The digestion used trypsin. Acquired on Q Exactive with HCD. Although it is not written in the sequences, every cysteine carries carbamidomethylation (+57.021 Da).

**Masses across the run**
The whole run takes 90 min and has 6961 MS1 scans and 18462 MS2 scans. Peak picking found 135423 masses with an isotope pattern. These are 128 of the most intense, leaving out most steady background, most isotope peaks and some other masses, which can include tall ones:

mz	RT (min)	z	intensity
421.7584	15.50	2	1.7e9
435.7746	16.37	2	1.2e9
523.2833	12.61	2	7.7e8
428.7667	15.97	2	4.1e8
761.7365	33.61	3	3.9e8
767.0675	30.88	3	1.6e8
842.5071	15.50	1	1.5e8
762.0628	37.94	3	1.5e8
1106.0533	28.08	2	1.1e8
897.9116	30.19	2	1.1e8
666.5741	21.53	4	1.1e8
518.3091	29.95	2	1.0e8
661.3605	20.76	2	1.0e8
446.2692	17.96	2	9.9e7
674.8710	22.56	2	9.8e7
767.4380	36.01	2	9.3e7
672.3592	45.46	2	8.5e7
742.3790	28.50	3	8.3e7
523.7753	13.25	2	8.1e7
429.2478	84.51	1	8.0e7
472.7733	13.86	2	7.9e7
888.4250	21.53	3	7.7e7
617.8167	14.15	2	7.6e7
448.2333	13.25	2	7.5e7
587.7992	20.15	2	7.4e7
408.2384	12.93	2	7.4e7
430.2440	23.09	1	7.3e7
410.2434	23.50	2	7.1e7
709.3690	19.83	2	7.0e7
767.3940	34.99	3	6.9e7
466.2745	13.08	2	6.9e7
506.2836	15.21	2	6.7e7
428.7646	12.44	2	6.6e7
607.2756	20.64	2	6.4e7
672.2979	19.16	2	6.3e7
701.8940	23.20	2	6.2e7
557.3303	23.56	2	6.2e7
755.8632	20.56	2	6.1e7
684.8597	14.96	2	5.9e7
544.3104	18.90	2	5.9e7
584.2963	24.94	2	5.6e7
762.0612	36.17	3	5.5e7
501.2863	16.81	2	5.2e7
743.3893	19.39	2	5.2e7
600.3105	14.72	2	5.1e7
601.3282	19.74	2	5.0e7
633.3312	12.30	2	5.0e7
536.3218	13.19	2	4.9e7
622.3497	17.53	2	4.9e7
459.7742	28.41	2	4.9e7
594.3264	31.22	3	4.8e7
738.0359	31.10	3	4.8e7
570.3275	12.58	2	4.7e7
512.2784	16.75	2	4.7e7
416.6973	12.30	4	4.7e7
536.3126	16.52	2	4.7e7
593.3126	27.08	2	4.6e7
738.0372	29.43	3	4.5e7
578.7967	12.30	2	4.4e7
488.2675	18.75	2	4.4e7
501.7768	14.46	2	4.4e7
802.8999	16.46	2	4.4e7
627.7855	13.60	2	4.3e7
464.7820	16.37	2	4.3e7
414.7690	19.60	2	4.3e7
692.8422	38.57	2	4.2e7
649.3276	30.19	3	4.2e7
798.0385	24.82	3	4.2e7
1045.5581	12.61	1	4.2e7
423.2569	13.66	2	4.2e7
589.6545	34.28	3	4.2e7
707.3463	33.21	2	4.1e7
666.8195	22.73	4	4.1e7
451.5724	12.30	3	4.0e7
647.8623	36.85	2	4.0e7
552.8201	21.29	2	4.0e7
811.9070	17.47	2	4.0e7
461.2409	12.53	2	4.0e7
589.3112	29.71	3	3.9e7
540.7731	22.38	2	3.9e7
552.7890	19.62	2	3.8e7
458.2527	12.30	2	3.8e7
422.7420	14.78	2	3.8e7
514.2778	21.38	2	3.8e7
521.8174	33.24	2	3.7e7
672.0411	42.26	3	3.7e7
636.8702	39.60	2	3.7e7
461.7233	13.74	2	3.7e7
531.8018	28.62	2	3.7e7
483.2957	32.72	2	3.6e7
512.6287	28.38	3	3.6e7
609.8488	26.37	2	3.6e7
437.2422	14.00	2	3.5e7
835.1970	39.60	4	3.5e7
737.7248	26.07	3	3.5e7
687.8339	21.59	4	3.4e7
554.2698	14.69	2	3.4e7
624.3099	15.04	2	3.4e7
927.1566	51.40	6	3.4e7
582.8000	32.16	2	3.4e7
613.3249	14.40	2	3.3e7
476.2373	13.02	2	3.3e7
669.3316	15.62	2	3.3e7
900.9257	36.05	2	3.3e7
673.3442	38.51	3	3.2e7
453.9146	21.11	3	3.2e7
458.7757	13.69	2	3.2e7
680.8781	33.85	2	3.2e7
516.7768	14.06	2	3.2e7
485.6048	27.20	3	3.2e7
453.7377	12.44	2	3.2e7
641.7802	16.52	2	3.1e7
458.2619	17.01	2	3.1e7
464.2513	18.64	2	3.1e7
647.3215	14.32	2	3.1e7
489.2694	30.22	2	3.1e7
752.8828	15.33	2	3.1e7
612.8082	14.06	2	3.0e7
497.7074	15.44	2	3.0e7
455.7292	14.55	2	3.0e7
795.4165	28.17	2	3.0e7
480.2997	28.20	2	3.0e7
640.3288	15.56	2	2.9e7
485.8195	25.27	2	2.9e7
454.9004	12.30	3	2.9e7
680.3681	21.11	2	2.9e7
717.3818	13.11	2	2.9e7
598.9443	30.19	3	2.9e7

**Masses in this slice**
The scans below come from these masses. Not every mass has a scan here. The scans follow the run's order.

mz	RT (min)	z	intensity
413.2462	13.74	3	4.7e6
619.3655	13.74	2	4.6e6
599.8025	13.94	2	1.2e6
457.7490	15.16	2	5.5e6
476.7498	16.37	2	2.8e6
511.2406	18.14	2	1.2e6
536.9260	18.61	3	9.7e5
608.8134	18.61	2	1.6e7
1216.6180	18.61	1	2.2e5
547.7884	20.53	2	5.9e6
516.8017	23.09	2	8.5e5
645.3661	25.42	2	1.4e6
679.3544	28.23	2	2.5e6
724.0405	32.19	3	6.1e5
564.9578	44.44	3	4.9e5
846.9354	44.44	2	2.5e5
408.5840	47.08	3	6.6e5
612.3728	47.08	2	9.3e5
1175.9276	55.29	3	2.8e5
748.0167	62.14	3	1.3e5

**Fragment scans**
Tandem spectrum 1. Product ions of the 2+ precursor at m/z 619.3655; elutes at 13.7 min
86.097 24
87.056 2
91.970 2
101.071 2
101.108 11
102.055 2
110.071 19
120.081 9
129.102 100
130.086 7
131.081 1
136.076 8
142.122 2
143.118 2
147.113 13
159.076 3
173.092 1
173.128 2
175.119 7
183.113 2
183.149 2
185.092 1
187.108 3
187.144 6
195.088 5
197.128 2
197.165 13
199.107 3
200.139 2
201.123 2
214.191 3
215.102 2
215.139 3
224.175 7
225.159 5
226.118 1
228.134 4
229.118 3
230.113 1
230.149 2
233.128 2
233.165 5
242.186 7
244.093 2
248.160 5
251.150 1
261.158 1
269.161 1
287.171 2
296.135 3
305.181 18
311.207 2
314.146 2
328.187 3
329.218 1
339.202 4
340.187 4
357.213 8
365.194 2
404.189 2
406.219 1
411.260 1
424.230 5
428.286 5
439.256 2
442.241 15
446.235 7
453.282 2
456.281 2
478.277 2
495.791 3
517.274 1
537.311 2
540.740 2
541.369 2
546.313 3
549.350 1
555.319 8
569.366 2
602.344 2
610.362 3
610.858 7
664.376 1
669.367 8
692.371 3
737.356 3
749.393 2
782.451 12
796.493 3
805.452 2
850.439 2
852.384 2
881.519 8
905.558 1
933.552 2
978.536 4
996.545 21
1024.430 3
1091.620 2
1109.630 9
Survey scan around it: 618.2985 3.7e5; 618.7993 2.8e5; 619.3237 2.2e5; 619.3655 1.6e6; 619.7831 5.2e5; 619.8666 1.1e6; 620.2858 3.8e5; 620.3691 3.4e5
Interpretation: KLDVINLHGTK
Conf.: secure, 99%
What each peak is: 147.113 y1 | 248.160 y2 | 305.181 y3 | 442.241 y4 | 555.319 y5 | 669.367 y6 | 782.451 y7 | 881.519 y8 | 996.545 y9 | 1109.630 y10 | 242.186 b2 | 357.213 b3 | 456.281 b4 | 569.366 b5 | 796.493 b7 | 933.552 b8 | 495.791 b9^2 | 1091.620 b10 | 546.313 b10^2 | 129.102 y1-18 | 130.086 y1-17 | 230.149 y2-18 | 287.171 y3-18 | 424.230 y4-18 | 537.311 y5-18 | 269.161 y5-18^2 | 978.536 y9-18 | 224.175 b2-18 | 225.159 b2-17 | 339.202 b3-18 | 340.187 b3-17 | 439.256 b4-17 | 101.108 a1 | 214.191 a2 | 329.218 a3 | 428.286 a4 | 541.369 a5 | 905.558 a8 | 610.362 precursor-18^2 | 610.858 precursor-17^2 | 131.081 internal-GT-28 | 159.076 internal-GT | 187.108 internal-DV-28 | 195.088 internal-HG | 200.139 internal-IN-28 | 201.123 internal-LD-28 | 215.102 internal-DV | 228.134 internal-IN | 229.118 internal-LD | 251.150 internal-LH | 296.135 internal-HGT | 328.187 internal-LDV | 365.194 internal-NLH | 478.277 internal-INLH | 86.097 imm(L/I) | 87.056 imm(N) | 110.071 imm(H)
Apparently also in the isolation window: LTGDDGYINDR, 2+, precursor 619.79. Ions: 175.119 y1 | 215.139 b2 | 404.189 y3 | 517.274 y4 | 737.356 y6 | 852.384 y7 | 1024.430 y9

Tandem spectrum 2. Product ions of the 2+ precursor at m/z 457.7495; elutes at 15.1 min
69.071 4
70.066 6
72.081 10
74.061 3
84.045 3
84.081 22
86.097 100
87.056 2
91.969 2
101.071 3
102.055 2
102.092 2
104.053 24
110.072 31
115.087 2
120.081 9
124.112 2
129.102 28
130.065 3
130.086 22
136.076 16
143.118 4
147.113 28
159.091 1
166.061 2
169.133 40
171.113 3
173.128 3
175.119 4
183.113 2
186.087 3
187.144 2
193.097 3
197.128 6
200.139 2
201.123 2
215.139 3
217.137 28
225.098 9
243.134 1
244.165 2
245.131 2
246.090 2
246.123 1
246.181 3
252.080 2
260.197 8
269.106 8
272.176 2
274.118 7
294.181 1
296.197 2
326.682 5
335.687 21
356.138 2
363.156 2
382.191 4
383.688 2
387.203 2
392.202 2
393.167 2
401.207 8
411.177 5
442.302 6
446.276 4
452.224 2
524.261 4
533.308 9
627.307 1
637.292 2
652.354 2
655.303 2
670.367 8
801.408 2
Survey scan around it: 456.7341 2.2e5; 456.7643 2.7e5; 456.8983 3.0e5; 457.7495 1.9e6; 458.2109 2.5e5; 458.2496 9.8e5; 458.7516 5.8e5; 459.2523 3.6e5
Interpretation: IMHSWLK
Conf.: secure, 99%
What each peak is: 147.113 y1 | 260.197 y2 | 446.276 y3 | 533.308 y4 | 670.367 y5 | 335.687 y5^2 | 801.408 y6 | 401.207 y6^2 | 245.131 b2 | 382.191 b3 | 655.303 b5 | 129.102 y1-18 | 130.086 y1-17 | 652.354 y5-18 | 326.682 y5-18^2 | 392.202 y6-18^2 | 637.292 b5-18 | 217.137 a2 | 627.307 a5 | 225.098 internal-HS | 246.123 internal-SW-28 | 269.106 internal-MH | 274.118 internal-SW | 356.138 internal-MHS | 387.203 internal-SWL | 393.167 internal-HSW-18 | 411.177 internal-HSW | 524.261 internal-HSWL | 84.081 imm(K-17) | 86.097 imm(L/I) | 104.053 imm(M) | 110.072 imm(H) | 159.091 imm(W)

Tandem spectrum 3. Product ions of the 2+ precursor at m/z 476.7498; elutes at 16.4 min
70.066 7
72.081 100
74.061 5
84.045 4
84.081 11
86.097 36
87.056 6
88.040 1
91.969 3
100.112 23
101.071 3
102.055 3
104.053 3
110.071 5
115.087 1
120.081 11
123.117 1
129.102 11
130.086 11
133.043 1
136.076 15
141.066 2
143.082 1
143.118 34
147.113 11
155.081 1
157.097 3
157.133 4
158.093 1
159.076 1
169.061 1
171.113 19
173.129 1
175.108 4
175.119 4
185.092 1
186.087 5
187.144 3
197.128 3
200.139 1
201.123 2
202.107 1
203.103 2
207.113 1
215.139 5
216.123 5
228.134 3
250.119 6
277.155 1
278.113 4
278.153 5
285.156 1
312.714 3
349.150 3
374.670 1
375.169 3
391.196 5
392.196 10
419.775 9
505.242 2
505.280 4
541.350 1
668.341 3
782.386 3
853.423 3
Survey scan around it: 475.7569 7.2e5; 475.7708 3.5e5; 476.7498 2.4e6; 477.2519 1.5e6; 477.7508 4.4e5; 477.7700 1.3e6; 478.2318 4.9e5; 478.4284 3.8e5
Interpretation: VANYLNMK
Conf.: secure, 99%
What each peak is: 147.113 y1 | 278.153 y2 | 392.196 y3 | 505.280 y4 | 668.341 y5 | 782.386 y6 | 853.423 y7 | 171.113 b2 | 285.156 b3 | 129.102 y1-18 | 130.086 y1-17 | 375.169 y3-17 | 143.118 a2 | 158.093 internal-AN-28 | 186.087 internal-AN | 200.139 internal-LN-28 | 228.134 internal-LN | 250.119 internal-NY-28 | 277.155 internal-YL | 278.113 internal-NY | 349.150 internal-ANY | 391.196 internal-NYL | 505.242 internal-NYLN | 72.081 imm(V) | 84.081 imm(K-17) | 86.097 imm(L/I) | 87.056 imm(N) | 104.053 imm(M) | 136.076 imm(Y)

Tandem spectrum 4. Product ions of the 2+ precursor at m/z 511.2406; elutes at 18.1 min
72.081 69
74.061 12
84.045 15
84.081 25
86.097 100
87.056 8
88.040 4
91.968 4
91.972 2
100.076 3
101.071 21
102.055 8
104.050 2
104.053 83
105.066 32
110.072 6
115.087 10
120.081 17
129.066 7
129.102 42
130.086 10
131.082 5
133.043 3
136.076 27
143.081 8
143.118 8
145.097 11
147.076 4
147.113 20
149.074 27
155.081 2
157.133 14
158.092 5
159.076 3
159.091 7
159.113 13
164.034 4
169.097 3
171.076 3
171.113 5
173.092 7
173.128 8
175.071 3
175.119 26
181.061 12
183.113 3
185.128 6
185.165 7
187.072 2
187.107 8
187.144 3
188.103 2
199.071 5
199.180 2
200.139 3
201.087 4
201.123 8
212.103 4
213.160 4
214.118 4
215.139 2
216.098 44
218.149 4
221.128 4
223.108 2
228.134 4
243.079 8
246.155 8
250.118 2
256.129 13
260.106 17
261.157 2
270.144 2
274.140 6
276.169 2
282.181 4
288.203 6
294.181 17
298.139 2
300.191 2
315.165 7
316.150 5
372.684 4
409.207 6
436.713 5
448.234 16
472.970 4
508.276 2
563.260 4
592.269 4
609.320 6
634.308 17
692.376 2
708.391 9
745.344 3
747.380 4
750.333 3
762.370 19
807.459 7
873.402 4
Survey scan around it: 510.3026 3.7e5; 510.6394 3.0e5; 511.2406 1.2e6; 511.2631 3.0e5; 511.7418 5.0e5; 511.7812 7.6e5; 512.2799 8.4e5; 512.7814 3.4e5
Interpretation: MQQWCLR
Conf.: probable, 85%
What each peak is: 175.119 y1 | 288.203 y2 | 448.234 y3 | 634.308 y4 | 762.370 y5 | 260.106 b2 | 158.092 y1-17 | 745.344 y5-17 | 873.402 y6-17 | 243.079 b2-17 | 84.045 imm(Q-17) | 86.097 imm(L/I) | 101.071 imm(Q) | 104.053 imm(M) | 133.043 imm(C(cam)) | 159.091 imm(W)

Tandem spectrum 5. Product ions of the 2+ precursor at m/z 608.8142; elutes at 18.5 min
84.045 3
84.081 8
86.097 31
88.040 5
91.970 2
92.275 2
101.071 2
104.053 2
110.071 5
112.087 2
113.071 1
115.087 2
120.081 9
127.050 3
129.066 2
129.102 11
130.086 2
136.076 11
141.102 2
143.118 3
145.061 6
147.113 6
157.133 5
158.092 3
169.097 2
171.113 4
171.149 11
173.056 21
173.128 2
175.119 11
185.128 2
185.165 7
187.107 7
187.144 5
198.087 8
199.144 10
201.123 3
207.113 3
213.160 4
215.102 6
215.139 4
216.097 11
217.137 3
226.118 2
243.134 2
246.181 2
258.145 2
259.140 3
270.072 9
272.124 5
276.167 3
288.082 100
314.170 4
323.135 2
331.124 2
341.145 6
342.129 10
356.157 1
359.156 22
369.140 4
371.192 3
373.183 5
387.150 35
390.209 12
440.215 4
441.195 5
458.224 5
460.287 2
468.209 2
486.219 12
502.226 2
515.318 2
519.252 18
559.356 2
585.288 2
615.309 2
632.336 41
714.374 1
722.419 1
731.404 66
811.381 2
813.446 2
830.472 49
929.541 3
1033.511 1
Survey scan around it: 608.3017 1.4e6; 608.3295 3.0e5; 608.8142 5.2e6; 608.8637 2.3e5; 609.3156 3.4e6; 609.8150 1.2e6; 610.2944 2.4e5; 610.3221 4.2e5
Interpretation: DGDVVVLENTR
Conf.: secure, 99%
What each peak is: 175.119 y1 | 276.167 y2 | 390.209 y3 | 519.252 y4 | 632.336 y5 | 731.404 y6 | 830.472 y7 | 929.541 y8 | 173.056 b2 | 288.082 b3 | 387.150 b4 | 486.219 b5 | 585.288 b6 | 158.092 y1-17 | 259.140 y2-17 | 373.183 y3-17 | 502.226 y4-17 | 615.309 y5-17 | 714.374 y6-17 | 813.446 y7-17 | 270.072 b3-18 | 369.140 b4-18 | 468.209 b5-18 | 88.040 a1 | 145.061 a2 | 359.156 a4 | 458.224 a5 | 171.149 internal-VV-28 | 185.165 internal-VL-28 | 187.107 internal-DV-28 | 198.087 internal-NT-18 | 199.144 internal-VV | 213.160 internal-VL | 215.102 internal-DV | 215.139 internal-LE-28 | 216.097 internal-NT | 243.134 internal-LE | 272.124 internal-GDV | 314.170 internal-DVV | 371.192 internal-GDVV | 84.045 imm(E-18) | 86.097 imm(L/I) | 112.087 imm(R-17)

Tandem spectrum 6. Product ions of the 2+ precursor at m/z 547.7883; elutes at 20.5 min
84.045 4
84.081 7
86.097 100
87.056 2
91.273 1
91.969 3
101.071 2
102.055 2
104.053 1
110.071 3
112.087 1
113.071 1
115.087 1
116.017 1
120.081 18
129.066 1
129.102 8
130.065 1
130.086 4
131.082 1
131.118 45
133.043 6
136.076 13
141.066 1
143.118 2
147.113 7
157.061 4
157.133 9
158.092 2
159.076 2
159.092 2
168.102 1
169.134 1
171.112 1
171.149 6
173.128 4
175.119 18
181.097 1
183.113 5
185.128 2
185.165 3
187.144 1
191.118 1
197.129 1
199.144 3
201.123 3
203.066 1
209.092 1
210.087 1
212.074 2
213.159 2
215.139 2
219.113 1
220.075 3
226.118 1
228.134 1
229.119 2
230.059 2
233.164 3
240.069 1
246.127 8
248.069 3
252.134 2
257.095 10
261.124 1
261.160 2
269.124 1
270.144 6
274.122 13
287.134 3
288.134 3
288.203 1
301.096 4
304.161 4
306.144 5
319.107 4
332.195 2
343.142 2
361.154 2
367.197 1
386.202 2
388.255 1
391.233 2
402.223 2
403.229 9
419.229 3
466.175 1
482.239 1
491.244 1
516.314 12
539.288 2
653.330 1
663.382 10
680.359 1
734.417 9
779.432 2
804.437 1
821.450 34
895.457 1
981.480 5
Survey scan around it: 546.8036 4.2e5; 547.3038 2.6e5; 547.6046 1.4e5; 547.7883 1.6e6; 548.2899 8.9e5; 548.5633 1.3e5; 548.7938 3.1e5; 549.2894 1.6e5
Interpretation: LCSAFIVER
Conf.: secure, 99%
What each peak is: 175.119 y1 | 304.161 y2 | 403.229 y3 | 516.314 y4 | 663.382 y5 | 332.195 y5^2 | 734.417 y6 | 821.450 y7 | 981.480 y8 | 491.244 y8^2 | 274.122 b2 | 361.154 b3 | 158.092 y1-17 | 287.134 y2-17 | 386.202 y3-17 | 402.223 y7-18^2 | 482.239 y8-18^2 | 343.142 b3-18 | 246.127 a2 | 131.082 internal-SA-28 | 141.066 internal-SA-18 | 159.076 internal-SA | 185.165 internal-IV-28 | 191.118 internal-AF-28 | 201.123 internal-VE-28 | 213.159 internal-IV | 219.113 internal-AF | 220.075 internal-CS-28 | 229.119 internal-VE | 230.059 internal-CS-18 | 233.164 internal-FI-28 | 248.069 internal-CS | 261.160 internal-FI | 288.134 internal-SAF-18 | 301.096 internal-CSA-18 | 306.144 internal-SAF | 319.107 internal-CSA | 419.229 internal-SAFI | 466.175 internal-CSAF | 84.045 imm(E-18) | 86.097 imm(L/I) | 102.055 imm(E) | 112.087 imm(R-17) | 120.081 imm(F) | 133.043 imm(C(cam))

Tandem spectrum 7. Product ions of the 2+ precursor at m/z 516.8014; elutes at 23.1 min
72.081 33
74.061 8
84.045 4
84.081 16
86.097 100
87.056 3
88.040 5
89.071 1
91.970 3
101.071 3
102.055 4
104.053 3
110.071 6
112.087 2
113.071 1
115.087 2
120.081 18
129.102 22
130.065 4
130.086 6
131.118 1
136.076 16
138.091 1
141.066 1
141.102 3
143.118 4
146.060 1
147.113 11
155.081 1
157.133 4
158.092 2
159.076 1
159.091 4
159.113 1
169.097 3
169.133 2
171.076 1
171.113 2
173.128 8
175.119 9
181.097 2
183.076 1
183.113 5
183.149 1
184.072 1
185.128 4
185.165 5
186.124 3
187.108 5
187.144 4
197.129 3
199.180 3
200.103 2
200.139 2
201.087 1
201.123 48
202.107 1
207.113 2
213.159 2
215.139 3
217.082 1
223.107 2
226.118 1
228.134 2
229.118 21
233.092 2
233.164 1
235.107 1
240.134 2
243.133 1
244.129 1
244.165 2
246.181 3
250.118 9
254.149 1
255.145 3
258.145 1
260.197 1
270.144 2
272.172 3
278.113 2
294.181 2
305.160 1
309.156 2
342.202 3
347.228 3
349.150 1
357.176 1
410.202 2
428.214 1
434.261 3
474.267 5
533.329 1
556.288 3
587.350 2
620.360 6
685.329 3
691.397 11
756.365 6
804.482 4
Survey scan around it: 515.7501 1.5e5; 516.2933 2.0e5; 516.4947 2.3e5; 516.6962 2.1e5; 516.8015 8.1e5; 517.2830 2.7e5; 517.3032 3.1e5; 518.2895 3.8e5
Interpretation: DLIASVSTVK
Conf.: secure, 99%
What each peak is: 147.113 y1 | 246.181 y2 | 347.228 y3 | 434.261 y4 | 533.329 y5 | 620.360 y6 | 691.397 y7 | 804.482 y8 | 229.118 b2 | 342.202 b3 | 129.102 y1-18 | 130.086 y1-17 | 88.040 a1 | 201.123 a2 | 141.066 internal-AS-18 | 157.133 internal-IA-28 | 159.076 internal-AS | 159.113 internal-SV-28 | 169.097 internal-SV-18 | 185.128 internal-IA | 187.108 internal-SV | 240.134 internal-ASV-18 | 258.145 internal-ASV | 72.081 imm(V) | 74.061 imm(T) | 84.081 imm(K-17) | 86.097 imm(L/I)

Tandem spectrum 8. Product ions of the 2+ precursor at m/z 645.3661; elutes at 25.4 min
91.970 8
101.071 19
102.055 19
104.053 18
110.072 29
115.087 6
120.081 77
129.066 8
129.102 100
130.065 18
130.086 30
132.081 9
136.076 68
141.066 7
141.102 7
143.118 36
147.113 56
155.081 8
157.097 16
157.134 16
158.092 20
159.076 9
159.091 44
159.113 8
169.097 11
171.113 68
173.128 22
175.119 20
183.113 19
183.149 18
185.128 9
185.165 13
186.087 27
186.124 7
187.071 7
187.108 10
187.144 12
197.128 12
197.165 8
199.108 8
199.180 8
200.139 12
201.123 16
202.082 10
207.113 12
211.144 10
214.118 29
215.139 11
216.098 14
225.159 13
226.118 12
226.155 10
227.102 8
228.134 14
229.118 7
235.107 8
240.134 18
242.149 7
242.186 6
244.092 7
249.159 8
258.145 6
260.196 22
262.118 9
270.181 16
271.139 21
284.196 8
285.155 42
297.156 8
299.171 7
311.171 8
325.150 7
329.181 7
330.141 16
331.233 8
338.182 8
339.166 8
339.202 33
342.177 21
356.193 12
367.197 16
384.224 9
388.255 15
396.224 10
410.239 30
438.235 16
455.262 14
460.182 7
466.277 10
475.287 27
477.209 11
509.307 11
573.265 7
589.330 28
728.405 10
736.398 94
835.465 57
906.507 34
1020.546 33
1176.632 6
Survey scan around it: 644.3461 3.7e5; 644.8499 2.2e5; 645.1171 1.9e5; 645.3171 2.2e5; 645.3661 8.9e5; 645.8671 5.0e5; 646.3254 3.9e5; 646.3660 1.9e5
Interpretation: LGVNAVFNSGAIK
Conf.: secure, 99%
What each peak is: 147.113 y1 | 260.196 y2 | 331.233 y3 | 388.255 y4 | 475.287 y5 | 589.330 y6 | 736.398 y7 | 835.465 y8 | 906.507 y9 | 1020.546 y10 | 1176.632 y12 | 171.113 b2 | 270.181 b3 | 384.224 b4 | 455.262 b5 | 129.102 y1-18 | 130.086 y1-17 | 367.197 b4-17 | 438.235 b5-17 | 143.118 a2 | 242.186 a3 | 216.098 internal-SGA | 242.149 internal-GAI | 271.139 internal-GVN | 285.155 internal-VNA | 329.181 internal-SGAI | 330.141 internal-NSGA | 342.177 internal-GVNA | 120.081 imm(F)

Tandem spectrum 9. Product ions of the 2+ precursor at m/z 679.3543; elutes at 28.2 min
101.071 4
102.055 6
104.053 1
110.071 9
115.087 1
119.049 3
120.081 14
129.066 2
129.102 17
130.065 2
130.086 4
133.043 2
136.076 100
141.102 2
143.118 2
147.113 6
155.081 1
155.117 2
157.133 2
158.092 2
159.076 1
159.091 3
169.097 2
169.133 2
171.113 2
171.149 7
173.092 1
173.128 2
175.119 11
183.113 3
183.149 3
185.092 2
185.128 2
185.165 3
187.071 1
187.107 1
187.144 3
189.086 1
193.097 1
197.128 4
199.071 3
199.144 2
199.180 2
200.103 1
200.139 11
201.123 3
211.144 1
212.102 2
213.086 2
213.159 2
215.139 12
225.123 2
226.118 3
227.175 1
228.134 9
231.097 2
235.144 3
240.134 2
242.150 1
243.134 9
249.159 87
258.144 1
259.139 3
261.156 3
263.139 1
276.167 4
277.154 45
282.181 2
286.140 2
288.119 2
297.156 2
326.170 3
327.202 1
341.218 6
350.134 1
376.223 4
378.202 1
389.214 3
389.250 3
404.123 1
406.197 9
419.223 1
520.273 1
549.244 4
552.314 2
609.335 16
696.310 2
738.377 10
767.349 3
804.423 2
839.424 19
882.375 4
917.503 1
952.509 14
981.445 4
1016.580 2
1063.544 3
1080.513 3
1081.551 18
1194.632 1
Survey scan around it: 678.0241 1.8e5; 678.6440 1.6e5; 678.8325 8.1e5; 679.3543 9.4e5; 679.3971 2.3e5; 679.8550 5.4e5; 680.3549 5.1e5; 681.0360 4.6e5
Interpretation: YLELTEGYITR
Conf.: secure, 99%
What each peak is: 175.119 y1 | 276.167 y2 | 389.250 y3 | 552.314 y4 | 609.335 y5 | 738.377 y6 | 839.424 y7 | 952.509 y8 | 1081.551 y9 | 1194.632 y10 | 277.154 b2 | 406.197 b3 | 158.092 y1-17 | 1063.544 y9-18 | 249.159 a2 | 378.202 a3 | 159.076 internal-EG-28 | 187.071 internal-EG | 187.144 internal-LT-28 | 197.128 internal-LT-18 | 213.086 internal-TE-18 | 215.139 internal-LT | 225.123 internal-LE-18 | 231.097 internal-TE | 243.134 internal-LE | 288.119 internal-TEG | 350.134 internal-EGY | 102.055 imm(E) | 136.076 imm(Y)
Apparently also in the isolation window: LYVVDAFCGANK, 2+, precursor 678.83. Ions: 147.113 y1 | 261.156 y2 | 376.223 b3 | 389.214 y4 | 549.244 y5 | 696.310 y6 | 767.349 y7 | 882.375 y8 | 981.445 y9 | 1080.513 y10

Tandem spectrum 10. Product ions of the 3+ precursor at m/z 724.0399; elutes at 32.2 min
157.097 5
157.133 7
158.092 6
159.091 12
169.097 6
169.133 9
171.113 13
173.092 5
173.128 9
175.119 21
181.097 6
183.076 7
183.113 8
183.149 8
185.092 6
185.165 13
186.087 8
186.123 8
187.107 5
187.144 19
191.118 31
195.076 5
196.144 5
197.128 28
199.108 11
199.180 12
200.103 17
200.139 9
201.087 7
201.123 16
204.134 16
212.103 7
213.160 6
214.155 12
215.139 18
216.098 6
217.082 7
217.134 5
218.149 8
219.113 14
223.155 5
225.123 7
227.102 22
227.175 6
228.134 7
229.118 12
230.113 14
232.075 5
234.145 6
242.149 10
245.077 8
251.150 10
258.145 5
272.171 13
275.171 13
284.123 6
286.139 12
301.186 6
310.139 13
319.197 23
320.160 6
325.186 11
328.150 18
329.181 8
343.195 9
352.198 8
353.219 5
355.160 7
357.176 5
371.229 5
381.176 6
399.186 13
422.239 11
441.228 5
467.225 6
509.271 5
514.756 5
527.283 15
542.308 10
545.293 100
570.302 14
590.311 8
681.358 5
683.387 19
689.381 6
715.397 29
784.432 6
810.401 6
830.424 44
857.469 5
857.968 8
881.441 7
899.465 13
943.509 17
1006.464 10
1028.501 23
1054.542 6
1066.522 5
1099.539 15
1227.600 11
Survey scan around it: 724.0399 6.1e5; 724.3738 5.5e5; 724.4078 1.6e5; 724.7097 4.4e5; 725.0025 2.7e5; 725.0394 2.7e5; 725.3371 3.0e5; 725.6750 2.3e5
Interpretation: AFTLHITDEAQLDGLPETAK
Conf.: secure, 99%
What each peak is: 218.149 y2 | 319.197 y3 | 545.293 y5 | 715.397 y7 | 830.424 y8 | 943.509 y9 | 219.113 b2 | 320.160 b3 | 570.302 b5 | 683.387 b6 | 784.432 b7 | 899.465 b8 | 1028.501 b9 | 514.756 b9^2 | 1099.539 b10 | 1227.600 b11 | 200.139 y2-18 | 201.123 y2-17 | 301.186 y3-18 | 527.283 y5-18 | 1054.542 y10-17 | 441.228 b8-18^2 | 191.118 a2 | 542.308 a5 | 286.139 internal-LDG | 310.139 internal-PET-18 | 328.150 internal-PET | 352.198 internal-TLH | 357.176 internal-QLD | 399.186 internal-PETA | 467.225 internal-HITD

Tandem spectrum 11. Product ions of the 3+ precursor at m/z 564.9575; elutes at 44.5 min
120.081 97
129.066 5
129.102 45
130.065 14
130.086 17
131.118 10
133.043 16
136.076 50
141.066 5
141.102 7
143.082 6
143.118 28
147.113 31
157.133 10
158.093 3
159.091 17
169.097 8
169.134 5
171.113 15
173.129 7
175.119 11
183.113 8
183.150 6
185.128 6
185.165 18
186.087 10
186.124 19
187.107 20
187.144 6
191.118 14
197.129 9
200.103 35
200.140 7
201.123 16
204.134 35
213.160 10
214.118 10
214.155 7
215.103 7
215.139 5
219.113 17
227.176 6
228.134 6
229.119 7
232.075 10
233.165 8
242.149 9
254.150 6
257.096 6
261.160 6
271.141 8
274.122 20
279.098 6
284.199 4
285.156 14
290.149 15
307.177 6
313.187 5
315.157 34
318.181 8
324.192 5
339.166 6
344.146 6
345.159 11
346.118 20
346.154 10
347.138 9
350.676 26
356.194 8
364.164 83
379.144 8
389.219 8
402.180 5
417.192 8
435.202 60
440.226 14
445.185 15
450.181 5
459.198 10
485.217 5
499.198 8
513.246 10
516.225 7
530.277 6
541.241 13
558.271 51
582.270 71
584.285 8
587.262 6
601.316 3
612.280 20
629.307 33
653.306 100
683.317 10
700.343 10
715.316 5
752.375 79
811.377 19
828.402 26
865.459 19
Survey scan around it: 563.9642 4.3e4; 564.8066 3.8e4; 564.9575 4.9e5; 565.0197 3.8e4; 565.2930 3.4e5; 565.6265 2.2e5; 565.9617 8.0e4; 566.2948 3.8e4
Interpretation: LCANVAAQIVAFACGK
Conf.: secure, 99%
What each peak is: 147.113 y1 | 204.134 y2 | 364.164 y3 | 435.202 y4 | 582.270 y5 | 653.306 y6 | 752.375 y7 | 865.459 y8 | 274.122 b2 | 345.159 b3 | 459.198 b4 | 558.271 b5 | 629.307 b6 | 700.343 b7 | 828.402 b8 | 129.102 y1-18 | 130.086 y1-17 | 186.124 y2-18 | 187.107 y2-17 | 346.154 y3-18 | 347.138 y3-17 | 417.192 y4-18 | 541.241 b5-17 | 612.280 b6-17 | 683.317 b7-17 | 811.377 b8-17 | 530.277 a5 | 601.316 a6 | 143.082 internal-AA | 143.118 internal-VA-28 | 158.093 internal-AN-28 | 171.113 internal-VA | 185.165 internal-IV-28 | 186.087 internal-AN | 191.118 internal-AF-28 | 200.103 internal-AQ | 213.160 internal-IV | 214.118 internal-NV | 214.155 internal-QI-28 | 219.113 internal-AF | 232.075 internal-CA | 242.149 internal-QI | 271.141 internal-AAQ | 284.199 internal-IVA | 285.156 internal-ANV | 290.149 internal-AFA | 313.187 internal-AQI | 318.181 internal-VAF | 346.118 internal-CAN | 356.194 internal-ANVA | 379.144 internal-FAC | 389.219 internal-VAFA | 445.185 internal-CANV | 450.181 internal-AFAC | 120.081 imm(F) | 133.043 imm(C(cam))

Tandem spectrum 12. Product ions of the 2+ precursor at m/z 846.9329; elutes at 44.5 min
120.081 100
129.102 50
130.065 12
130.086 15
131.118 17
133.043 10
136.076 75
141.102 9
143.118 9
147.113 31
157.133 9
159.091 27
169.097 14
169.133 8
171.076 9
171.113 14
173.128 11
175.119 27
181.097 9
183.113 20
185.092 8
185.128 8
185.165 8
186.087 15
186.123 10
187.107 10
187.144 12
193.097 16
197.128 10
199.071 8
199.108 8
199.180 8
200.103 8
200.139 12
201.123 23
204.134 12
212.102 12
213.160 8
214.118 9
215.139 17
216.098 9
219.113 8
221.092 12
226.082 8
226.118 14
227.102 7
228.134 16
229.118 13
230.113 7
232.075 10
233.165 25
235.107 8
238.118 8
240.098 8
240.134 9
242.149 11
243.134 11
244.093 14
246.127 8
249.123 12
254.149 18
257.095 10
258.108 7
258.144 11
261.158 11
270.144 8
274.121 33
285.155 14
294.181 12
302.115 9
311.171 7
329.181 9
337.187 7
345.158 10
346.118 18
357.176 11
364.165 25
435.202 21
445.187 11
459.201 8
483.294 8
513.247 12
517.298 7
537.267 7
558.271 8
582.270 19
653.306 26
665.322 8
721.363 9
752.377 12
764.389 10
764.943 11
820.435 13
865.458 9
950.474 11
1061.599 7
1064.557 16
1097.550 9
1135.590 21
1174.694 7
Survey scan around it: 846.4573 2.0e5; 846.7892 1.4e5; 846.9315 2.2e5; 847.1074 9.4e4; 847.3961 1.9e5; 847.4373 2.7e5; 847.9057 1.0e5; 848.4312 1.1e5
The same neutral mass as scan 11, at another charge and at about the same time. Shared peaks include scan 11's y1, y2, y3, y4, y5, y6, y7 and y8.
Interpretation: LCANVAAQIVAFACGK
Conf.: secure, 99%
What each peak is: 147.113 y1 | 204.134 y2 | 364.165 y3 | 435.202 y4 | 582.270 y5 | 653.306 y6 | 752.377 y7 | 865.458 y8 | 1064.557 y10 | 1135.590 y11 | 274.121 b2 | 345.158 b3 | 459.201 b4 | 558.271 b5 | 129.102 y1-18 | 130.086 y1-17 | 186.123 y2-18 | 187.107 y2-17 | 246.127 a2 | 242.149 internal-VAA | 285.155 internal-ANV | 346.118 internal-CAN | 445.187 internal-CANV | 120.081 imm(F) | 133.043 imm(C(cam))

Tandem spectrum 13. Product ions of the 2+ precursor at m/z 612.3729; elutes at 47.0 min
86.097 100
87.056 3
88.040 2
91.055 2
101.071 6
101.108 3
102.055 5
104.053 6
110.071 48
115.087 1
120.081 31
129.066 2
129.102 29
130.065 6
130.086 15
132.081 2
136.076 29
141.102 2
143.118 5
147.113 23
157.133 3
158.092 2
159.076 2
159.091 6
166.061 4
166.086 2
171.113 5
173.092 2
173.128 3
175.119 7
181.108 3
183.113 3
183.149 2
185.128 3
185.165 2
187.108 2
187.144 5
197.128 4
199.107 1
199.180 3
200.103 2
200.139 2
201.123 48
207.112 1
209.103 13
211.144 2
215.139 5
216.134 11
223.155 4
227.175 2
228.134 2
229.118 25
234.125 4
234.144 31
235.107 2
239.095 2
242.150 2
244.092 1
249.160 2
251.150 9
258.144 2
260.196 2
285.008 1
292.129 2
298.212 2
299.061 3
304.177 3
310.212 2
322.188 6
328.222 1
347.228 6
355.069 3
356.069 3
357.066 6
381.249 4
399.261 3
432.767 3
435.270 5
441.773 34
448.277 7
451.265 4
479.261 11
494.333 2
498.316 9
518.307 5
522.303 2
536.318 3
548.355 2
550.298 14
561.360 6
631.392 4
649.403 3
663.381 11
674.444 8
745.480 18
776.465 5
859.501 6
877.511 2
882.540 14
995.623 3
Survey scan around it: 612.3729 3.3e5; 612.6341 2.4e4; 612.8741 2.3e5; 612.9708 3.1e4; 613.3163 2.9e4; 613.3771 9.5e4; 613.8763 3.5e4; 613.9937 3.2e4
Interpretation: DIIHALLTLSK
Conf.: secure, 99%
What each peak is: 147.113 y1 | 234.144 y2 | 347.228 y3 | 448.277 y4 | 561.360 y5 | 674.444 y6 | 745.480 y7 | 882.540 y8 | 441.773 y8^2 | 995.623 y9 | 498.316 y9^2 | 229.118 b2 | 479.261 b4 | 550.298 b5 | 663.381 b6 | 776.465 b7 | 877.511 b8 | 129.102 y1-18 | 130.086 y1-17 | 216.134 y2-18 | 432.767 y8-18^2 | 859.501 b8-18 | 88.040 a1 | 201.123 a2 | 451.265 a4 | 522.303 a5 | 157.133 internal-AL-28 | 181.108 internal-HA-28 | 185.128 internal-AL | 187.144 internal-LT-28 | 197.128 internal-LT-18 | 199.180 internal-II-28 | 209.103 internal-HA | 215.139 internal-LT | 223.155 internal-IH-28 | 227.175 internal-II | 251.150 internal-IH | 298.212 internal-ALL | 310.212 internal-LLT-18 | 322.188 internal-IHA | 328.222 internal-LLT | 399.261 internal-ALLT | 435.270 internal-IIHA | 86.097 imm(L/I) | 101.108 imm(K) | 110.071 imm(H)

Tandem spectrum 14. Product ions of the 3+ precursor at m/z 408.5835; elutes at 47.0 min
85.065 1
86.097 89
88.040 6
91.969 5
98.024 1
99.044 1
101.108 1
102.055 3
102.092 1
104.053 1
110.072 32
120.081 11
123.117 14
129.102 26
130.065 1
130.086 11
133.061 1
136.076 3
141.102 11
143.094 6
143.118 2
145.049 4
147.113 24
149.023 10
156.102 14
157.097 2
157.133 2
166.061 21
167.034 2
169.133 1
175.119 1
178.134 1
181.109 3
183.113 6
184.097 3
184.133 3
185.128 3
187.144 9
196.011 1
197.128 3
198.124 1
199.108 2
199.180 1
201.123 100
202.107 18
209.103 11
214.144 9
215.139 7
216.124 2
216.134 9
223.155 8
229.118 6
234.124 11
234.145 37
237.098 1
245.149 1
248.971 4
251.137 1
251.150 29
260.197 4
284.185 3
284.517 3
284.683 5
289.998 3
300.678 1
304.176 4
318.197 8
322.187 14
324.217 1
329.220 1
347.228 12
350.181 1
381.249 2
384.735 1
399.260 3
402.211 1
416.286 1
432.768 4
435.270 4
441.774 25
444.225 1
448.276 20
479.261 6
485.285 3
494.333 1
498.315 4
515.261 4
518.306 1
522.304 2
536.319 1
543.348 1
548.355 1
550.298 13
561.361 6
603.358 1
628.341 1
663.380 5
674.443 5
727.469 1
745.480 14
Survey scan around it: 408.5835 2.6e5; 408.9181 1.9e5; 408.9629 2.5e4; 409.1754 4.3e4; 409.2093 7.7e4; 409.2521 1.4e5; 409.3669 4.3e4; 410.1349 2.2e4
The same neutral mass as scan 13, in a different charge state and at about the same time. Recurring here: that scan's y2, y3, y4, y5, y6, y7, y8^2 and y9^2.
Interpretation: DIIHALLTLSK
Conf.: secure, 99%
What each peak is: 147.113 y1 | 234.145 y2 | 347.228 y3 | 448.276 y4 | 561.361 y5 | 674.443 y6 | 745.480 y7 | 441.774 y8^2 | 498.315 y9^2 | 229.118 b2 | 479.261 b4 | 550.298 b5 | 663.380 b6 | 129.102 y1-18 | 130.086 y1-17 | 216.134 y2-18 | 329.220 y3-18 | 543.348 y5-18 | 727.469 y7-18 | 432.768 y8-18^2 | 88.040 a1 | 201.123 a2 | 522.304 a5 | 157.133 internal-AL-28 | 181.109 internal-HA-28 | 185.128 internal-AL | 187.144 internal-LT-28 | 197.128 internal-LT-18 | 209.103 internal-HA | 215.139 internal-LT | 223.155 internal-IH-28 | 251.150 internal-IH | 322.187 internal-IHA | 399.260 internal-ALLT | 435.270 internal-IIHA | 86.097 imm(L/I) | 101.108 imm(K) | 110.072 imm(H)

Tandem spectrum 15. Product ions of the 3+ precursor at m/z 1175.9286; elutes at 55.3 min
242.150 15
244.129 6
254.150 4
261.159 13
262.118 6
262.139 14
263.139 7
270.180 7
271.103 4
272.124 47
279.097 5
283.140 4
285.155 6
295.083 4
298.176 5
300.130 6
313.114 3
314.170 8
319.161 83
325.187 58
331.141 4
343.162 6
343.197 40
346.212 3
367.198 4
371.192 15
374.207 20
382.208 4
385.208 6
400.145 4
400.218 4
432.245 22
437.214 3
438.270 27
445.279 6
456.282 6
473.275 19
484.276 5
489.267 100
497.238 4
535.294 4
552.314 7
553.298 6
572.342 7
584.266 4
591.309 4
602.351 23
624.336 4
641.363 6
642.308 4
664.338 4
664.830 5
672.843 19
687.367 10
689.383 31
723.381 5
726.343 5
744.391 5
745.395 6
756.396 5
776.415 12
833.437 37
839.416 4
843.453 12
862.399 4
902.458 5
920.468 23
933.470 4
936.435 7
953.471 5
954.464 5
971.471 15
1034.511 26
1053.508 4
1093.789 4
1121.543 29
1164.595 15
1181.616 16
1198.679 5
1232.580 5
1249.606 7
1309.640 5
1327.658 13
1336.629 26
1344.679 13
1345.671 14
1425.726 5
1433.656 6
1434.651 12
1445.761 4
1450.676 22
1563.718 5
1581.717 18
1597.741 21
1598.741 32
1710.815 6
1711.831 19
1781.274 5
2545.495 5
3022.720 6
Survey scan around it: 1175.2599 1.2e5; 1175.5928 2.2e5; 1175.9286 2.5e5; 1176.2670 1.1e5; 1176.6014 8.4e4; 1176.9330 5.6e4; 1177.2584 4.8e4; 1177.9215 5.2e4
Interpretation: GIATINANSEPLYVVDGVIFNSQSNSGSSLGLGDK with an M+2 precursor
Conf.: secure, 99%
What each peak is: 262.139 y2 | 319.161 y3 | 432.245 y4 | 489.267 y5 | 602.351 y6 | 689.383 y7 | 776.415 y8 | 833.437 y9 | 920.468 y10 | 1034.511 y11 | 1121.543 y12 | 1249.606 y13 | 1336.629 y14 | 1450.676 y15 | 1597.741 y16 | 1710.815 y17 | 242.150 b3 | 343.197 b4 | 456.282 b5 | 641.363 b7 | 971.471 b10 | 1181.616 b12 | 1344.679 b13 | 244.129 y2-18 | 902.458 y10-18 | 1232.580 y13-17 | 1433.656 y15-17 | 325.187 b4-18 | 438.270 b5-18 | 552.314 b6-18 | 553.298 b6-17 | 624.336 b7-17 | 953.471 b10-18 | 1164.595 b12-17 | 1327.658 b13-17 | 1425.726 b14-18 | 261.159 internal-IF | 262.118 internal-FN | 263.139 internal-YV | 270.180 internal-GVI | 272.124 internal-VDG | 300.130 internal-NAN | 314.170 internal-VVD | 343.162 internal-GLGD | 371.192 internal-VVDG | 374.207 internal-PLY | 385.208 internal-DGVI | 400.218 internal-ATIN | 473.275 internal-PLYV | 572.342 internal-PLYVV | 687.367 internal-PLYVVD | 1345.671 b13 13C | 1434.651 y15-17 13C | 1598.741 y16 13C | 1711.831 y17 13C

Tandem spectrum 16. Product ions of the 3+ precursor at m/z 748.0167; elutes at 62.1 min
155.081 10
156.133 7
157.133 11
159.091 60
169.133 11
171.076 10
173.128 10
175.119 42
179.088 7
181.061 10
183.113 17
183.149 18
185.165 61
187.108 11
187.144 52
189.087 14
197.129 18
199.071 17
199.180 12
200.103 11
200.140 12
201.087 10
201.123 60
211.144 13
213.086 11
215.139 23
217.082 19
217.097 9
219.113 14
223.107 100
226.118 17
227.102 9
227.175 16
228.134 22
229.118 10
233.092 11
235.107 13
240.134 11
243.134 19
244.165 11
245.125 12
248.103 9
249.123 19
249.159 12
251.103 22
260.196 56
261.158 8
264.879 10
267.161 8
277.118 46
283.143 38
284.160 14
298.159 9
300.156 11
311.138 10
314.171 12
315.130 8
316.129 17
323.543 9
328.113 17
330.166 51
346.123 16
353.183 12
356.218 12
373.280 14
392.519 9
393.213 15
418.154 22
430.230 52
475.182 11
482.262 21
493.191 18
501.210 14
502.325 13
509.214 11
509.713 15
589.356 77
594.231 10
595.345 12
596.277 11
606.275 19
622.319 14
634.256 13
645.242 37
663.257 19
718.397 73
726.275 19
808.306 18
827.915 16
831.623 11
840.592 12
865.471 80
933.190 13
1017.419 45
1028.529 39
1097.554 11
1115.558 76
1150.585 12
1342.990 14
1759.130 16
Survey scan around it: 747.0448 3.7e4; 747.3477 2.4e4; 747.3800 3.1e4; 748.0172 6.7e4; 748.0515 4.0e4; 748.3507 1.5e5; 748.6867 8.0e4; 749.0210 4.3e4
Interpretation: SGTCWAYSTLSYFESEILK
Conf.: secure, 98%
What each peak is: 260.196 y2 | 373.280 y3 | 187.144 y3^2 | 502.325 y4 | 589.356 y5 | 718.397 y6 | 865.471 y7 | 1028.529 y8 | 1115.558 y9 | 663.257 b6 | 1097.554 y9-18 | 645.242 b6-18 | 808.306 b7-18 | 328.113 internal-ESE-18 | 330.166 internal-SEI | 346.123 internal-ESE | 356.218 internal-EIL | 418.154 internal-CWA | 493.191 internal-FESE | 159.091 imm(W)

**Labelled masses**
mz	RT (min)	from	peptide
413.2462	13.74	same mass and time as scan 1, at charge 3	KLDVINLHGTK
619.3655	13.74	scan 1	KLDVINLHGTK
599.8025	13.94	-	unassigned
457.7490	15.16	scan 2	IMHSWLK
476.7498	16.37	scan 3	VANYLNMK
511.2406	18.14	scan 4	MQQWCLR
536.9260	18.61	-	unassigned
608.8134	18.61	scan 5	DGDVVVLENTR
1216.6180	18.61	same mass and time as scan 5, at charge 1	DGDVVVLENTR
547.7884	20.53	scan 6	LCSAFIVER
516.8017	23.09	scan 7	DLIASVSTVK
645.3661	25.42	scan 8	LGVNAVFNSGAIK
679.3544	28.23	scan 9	YLELTEGYITR
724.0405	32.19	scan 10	AFTLHITDEAQLDGLPETAK
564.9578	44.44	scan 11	LCANVAAQIVAFACGK
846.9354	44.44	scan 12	LCANVAAQIVAFACGK
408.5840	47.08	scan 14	DIIHALLTLSK
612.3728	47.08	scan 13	DIIHALLTLSK
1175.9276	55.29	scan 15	GIATINANSEPLYVVDGVIFNSQSNSGSSLGLGDK with an M+2 precursor
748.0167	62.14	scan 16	SGTCWAYSTLSYFESEILK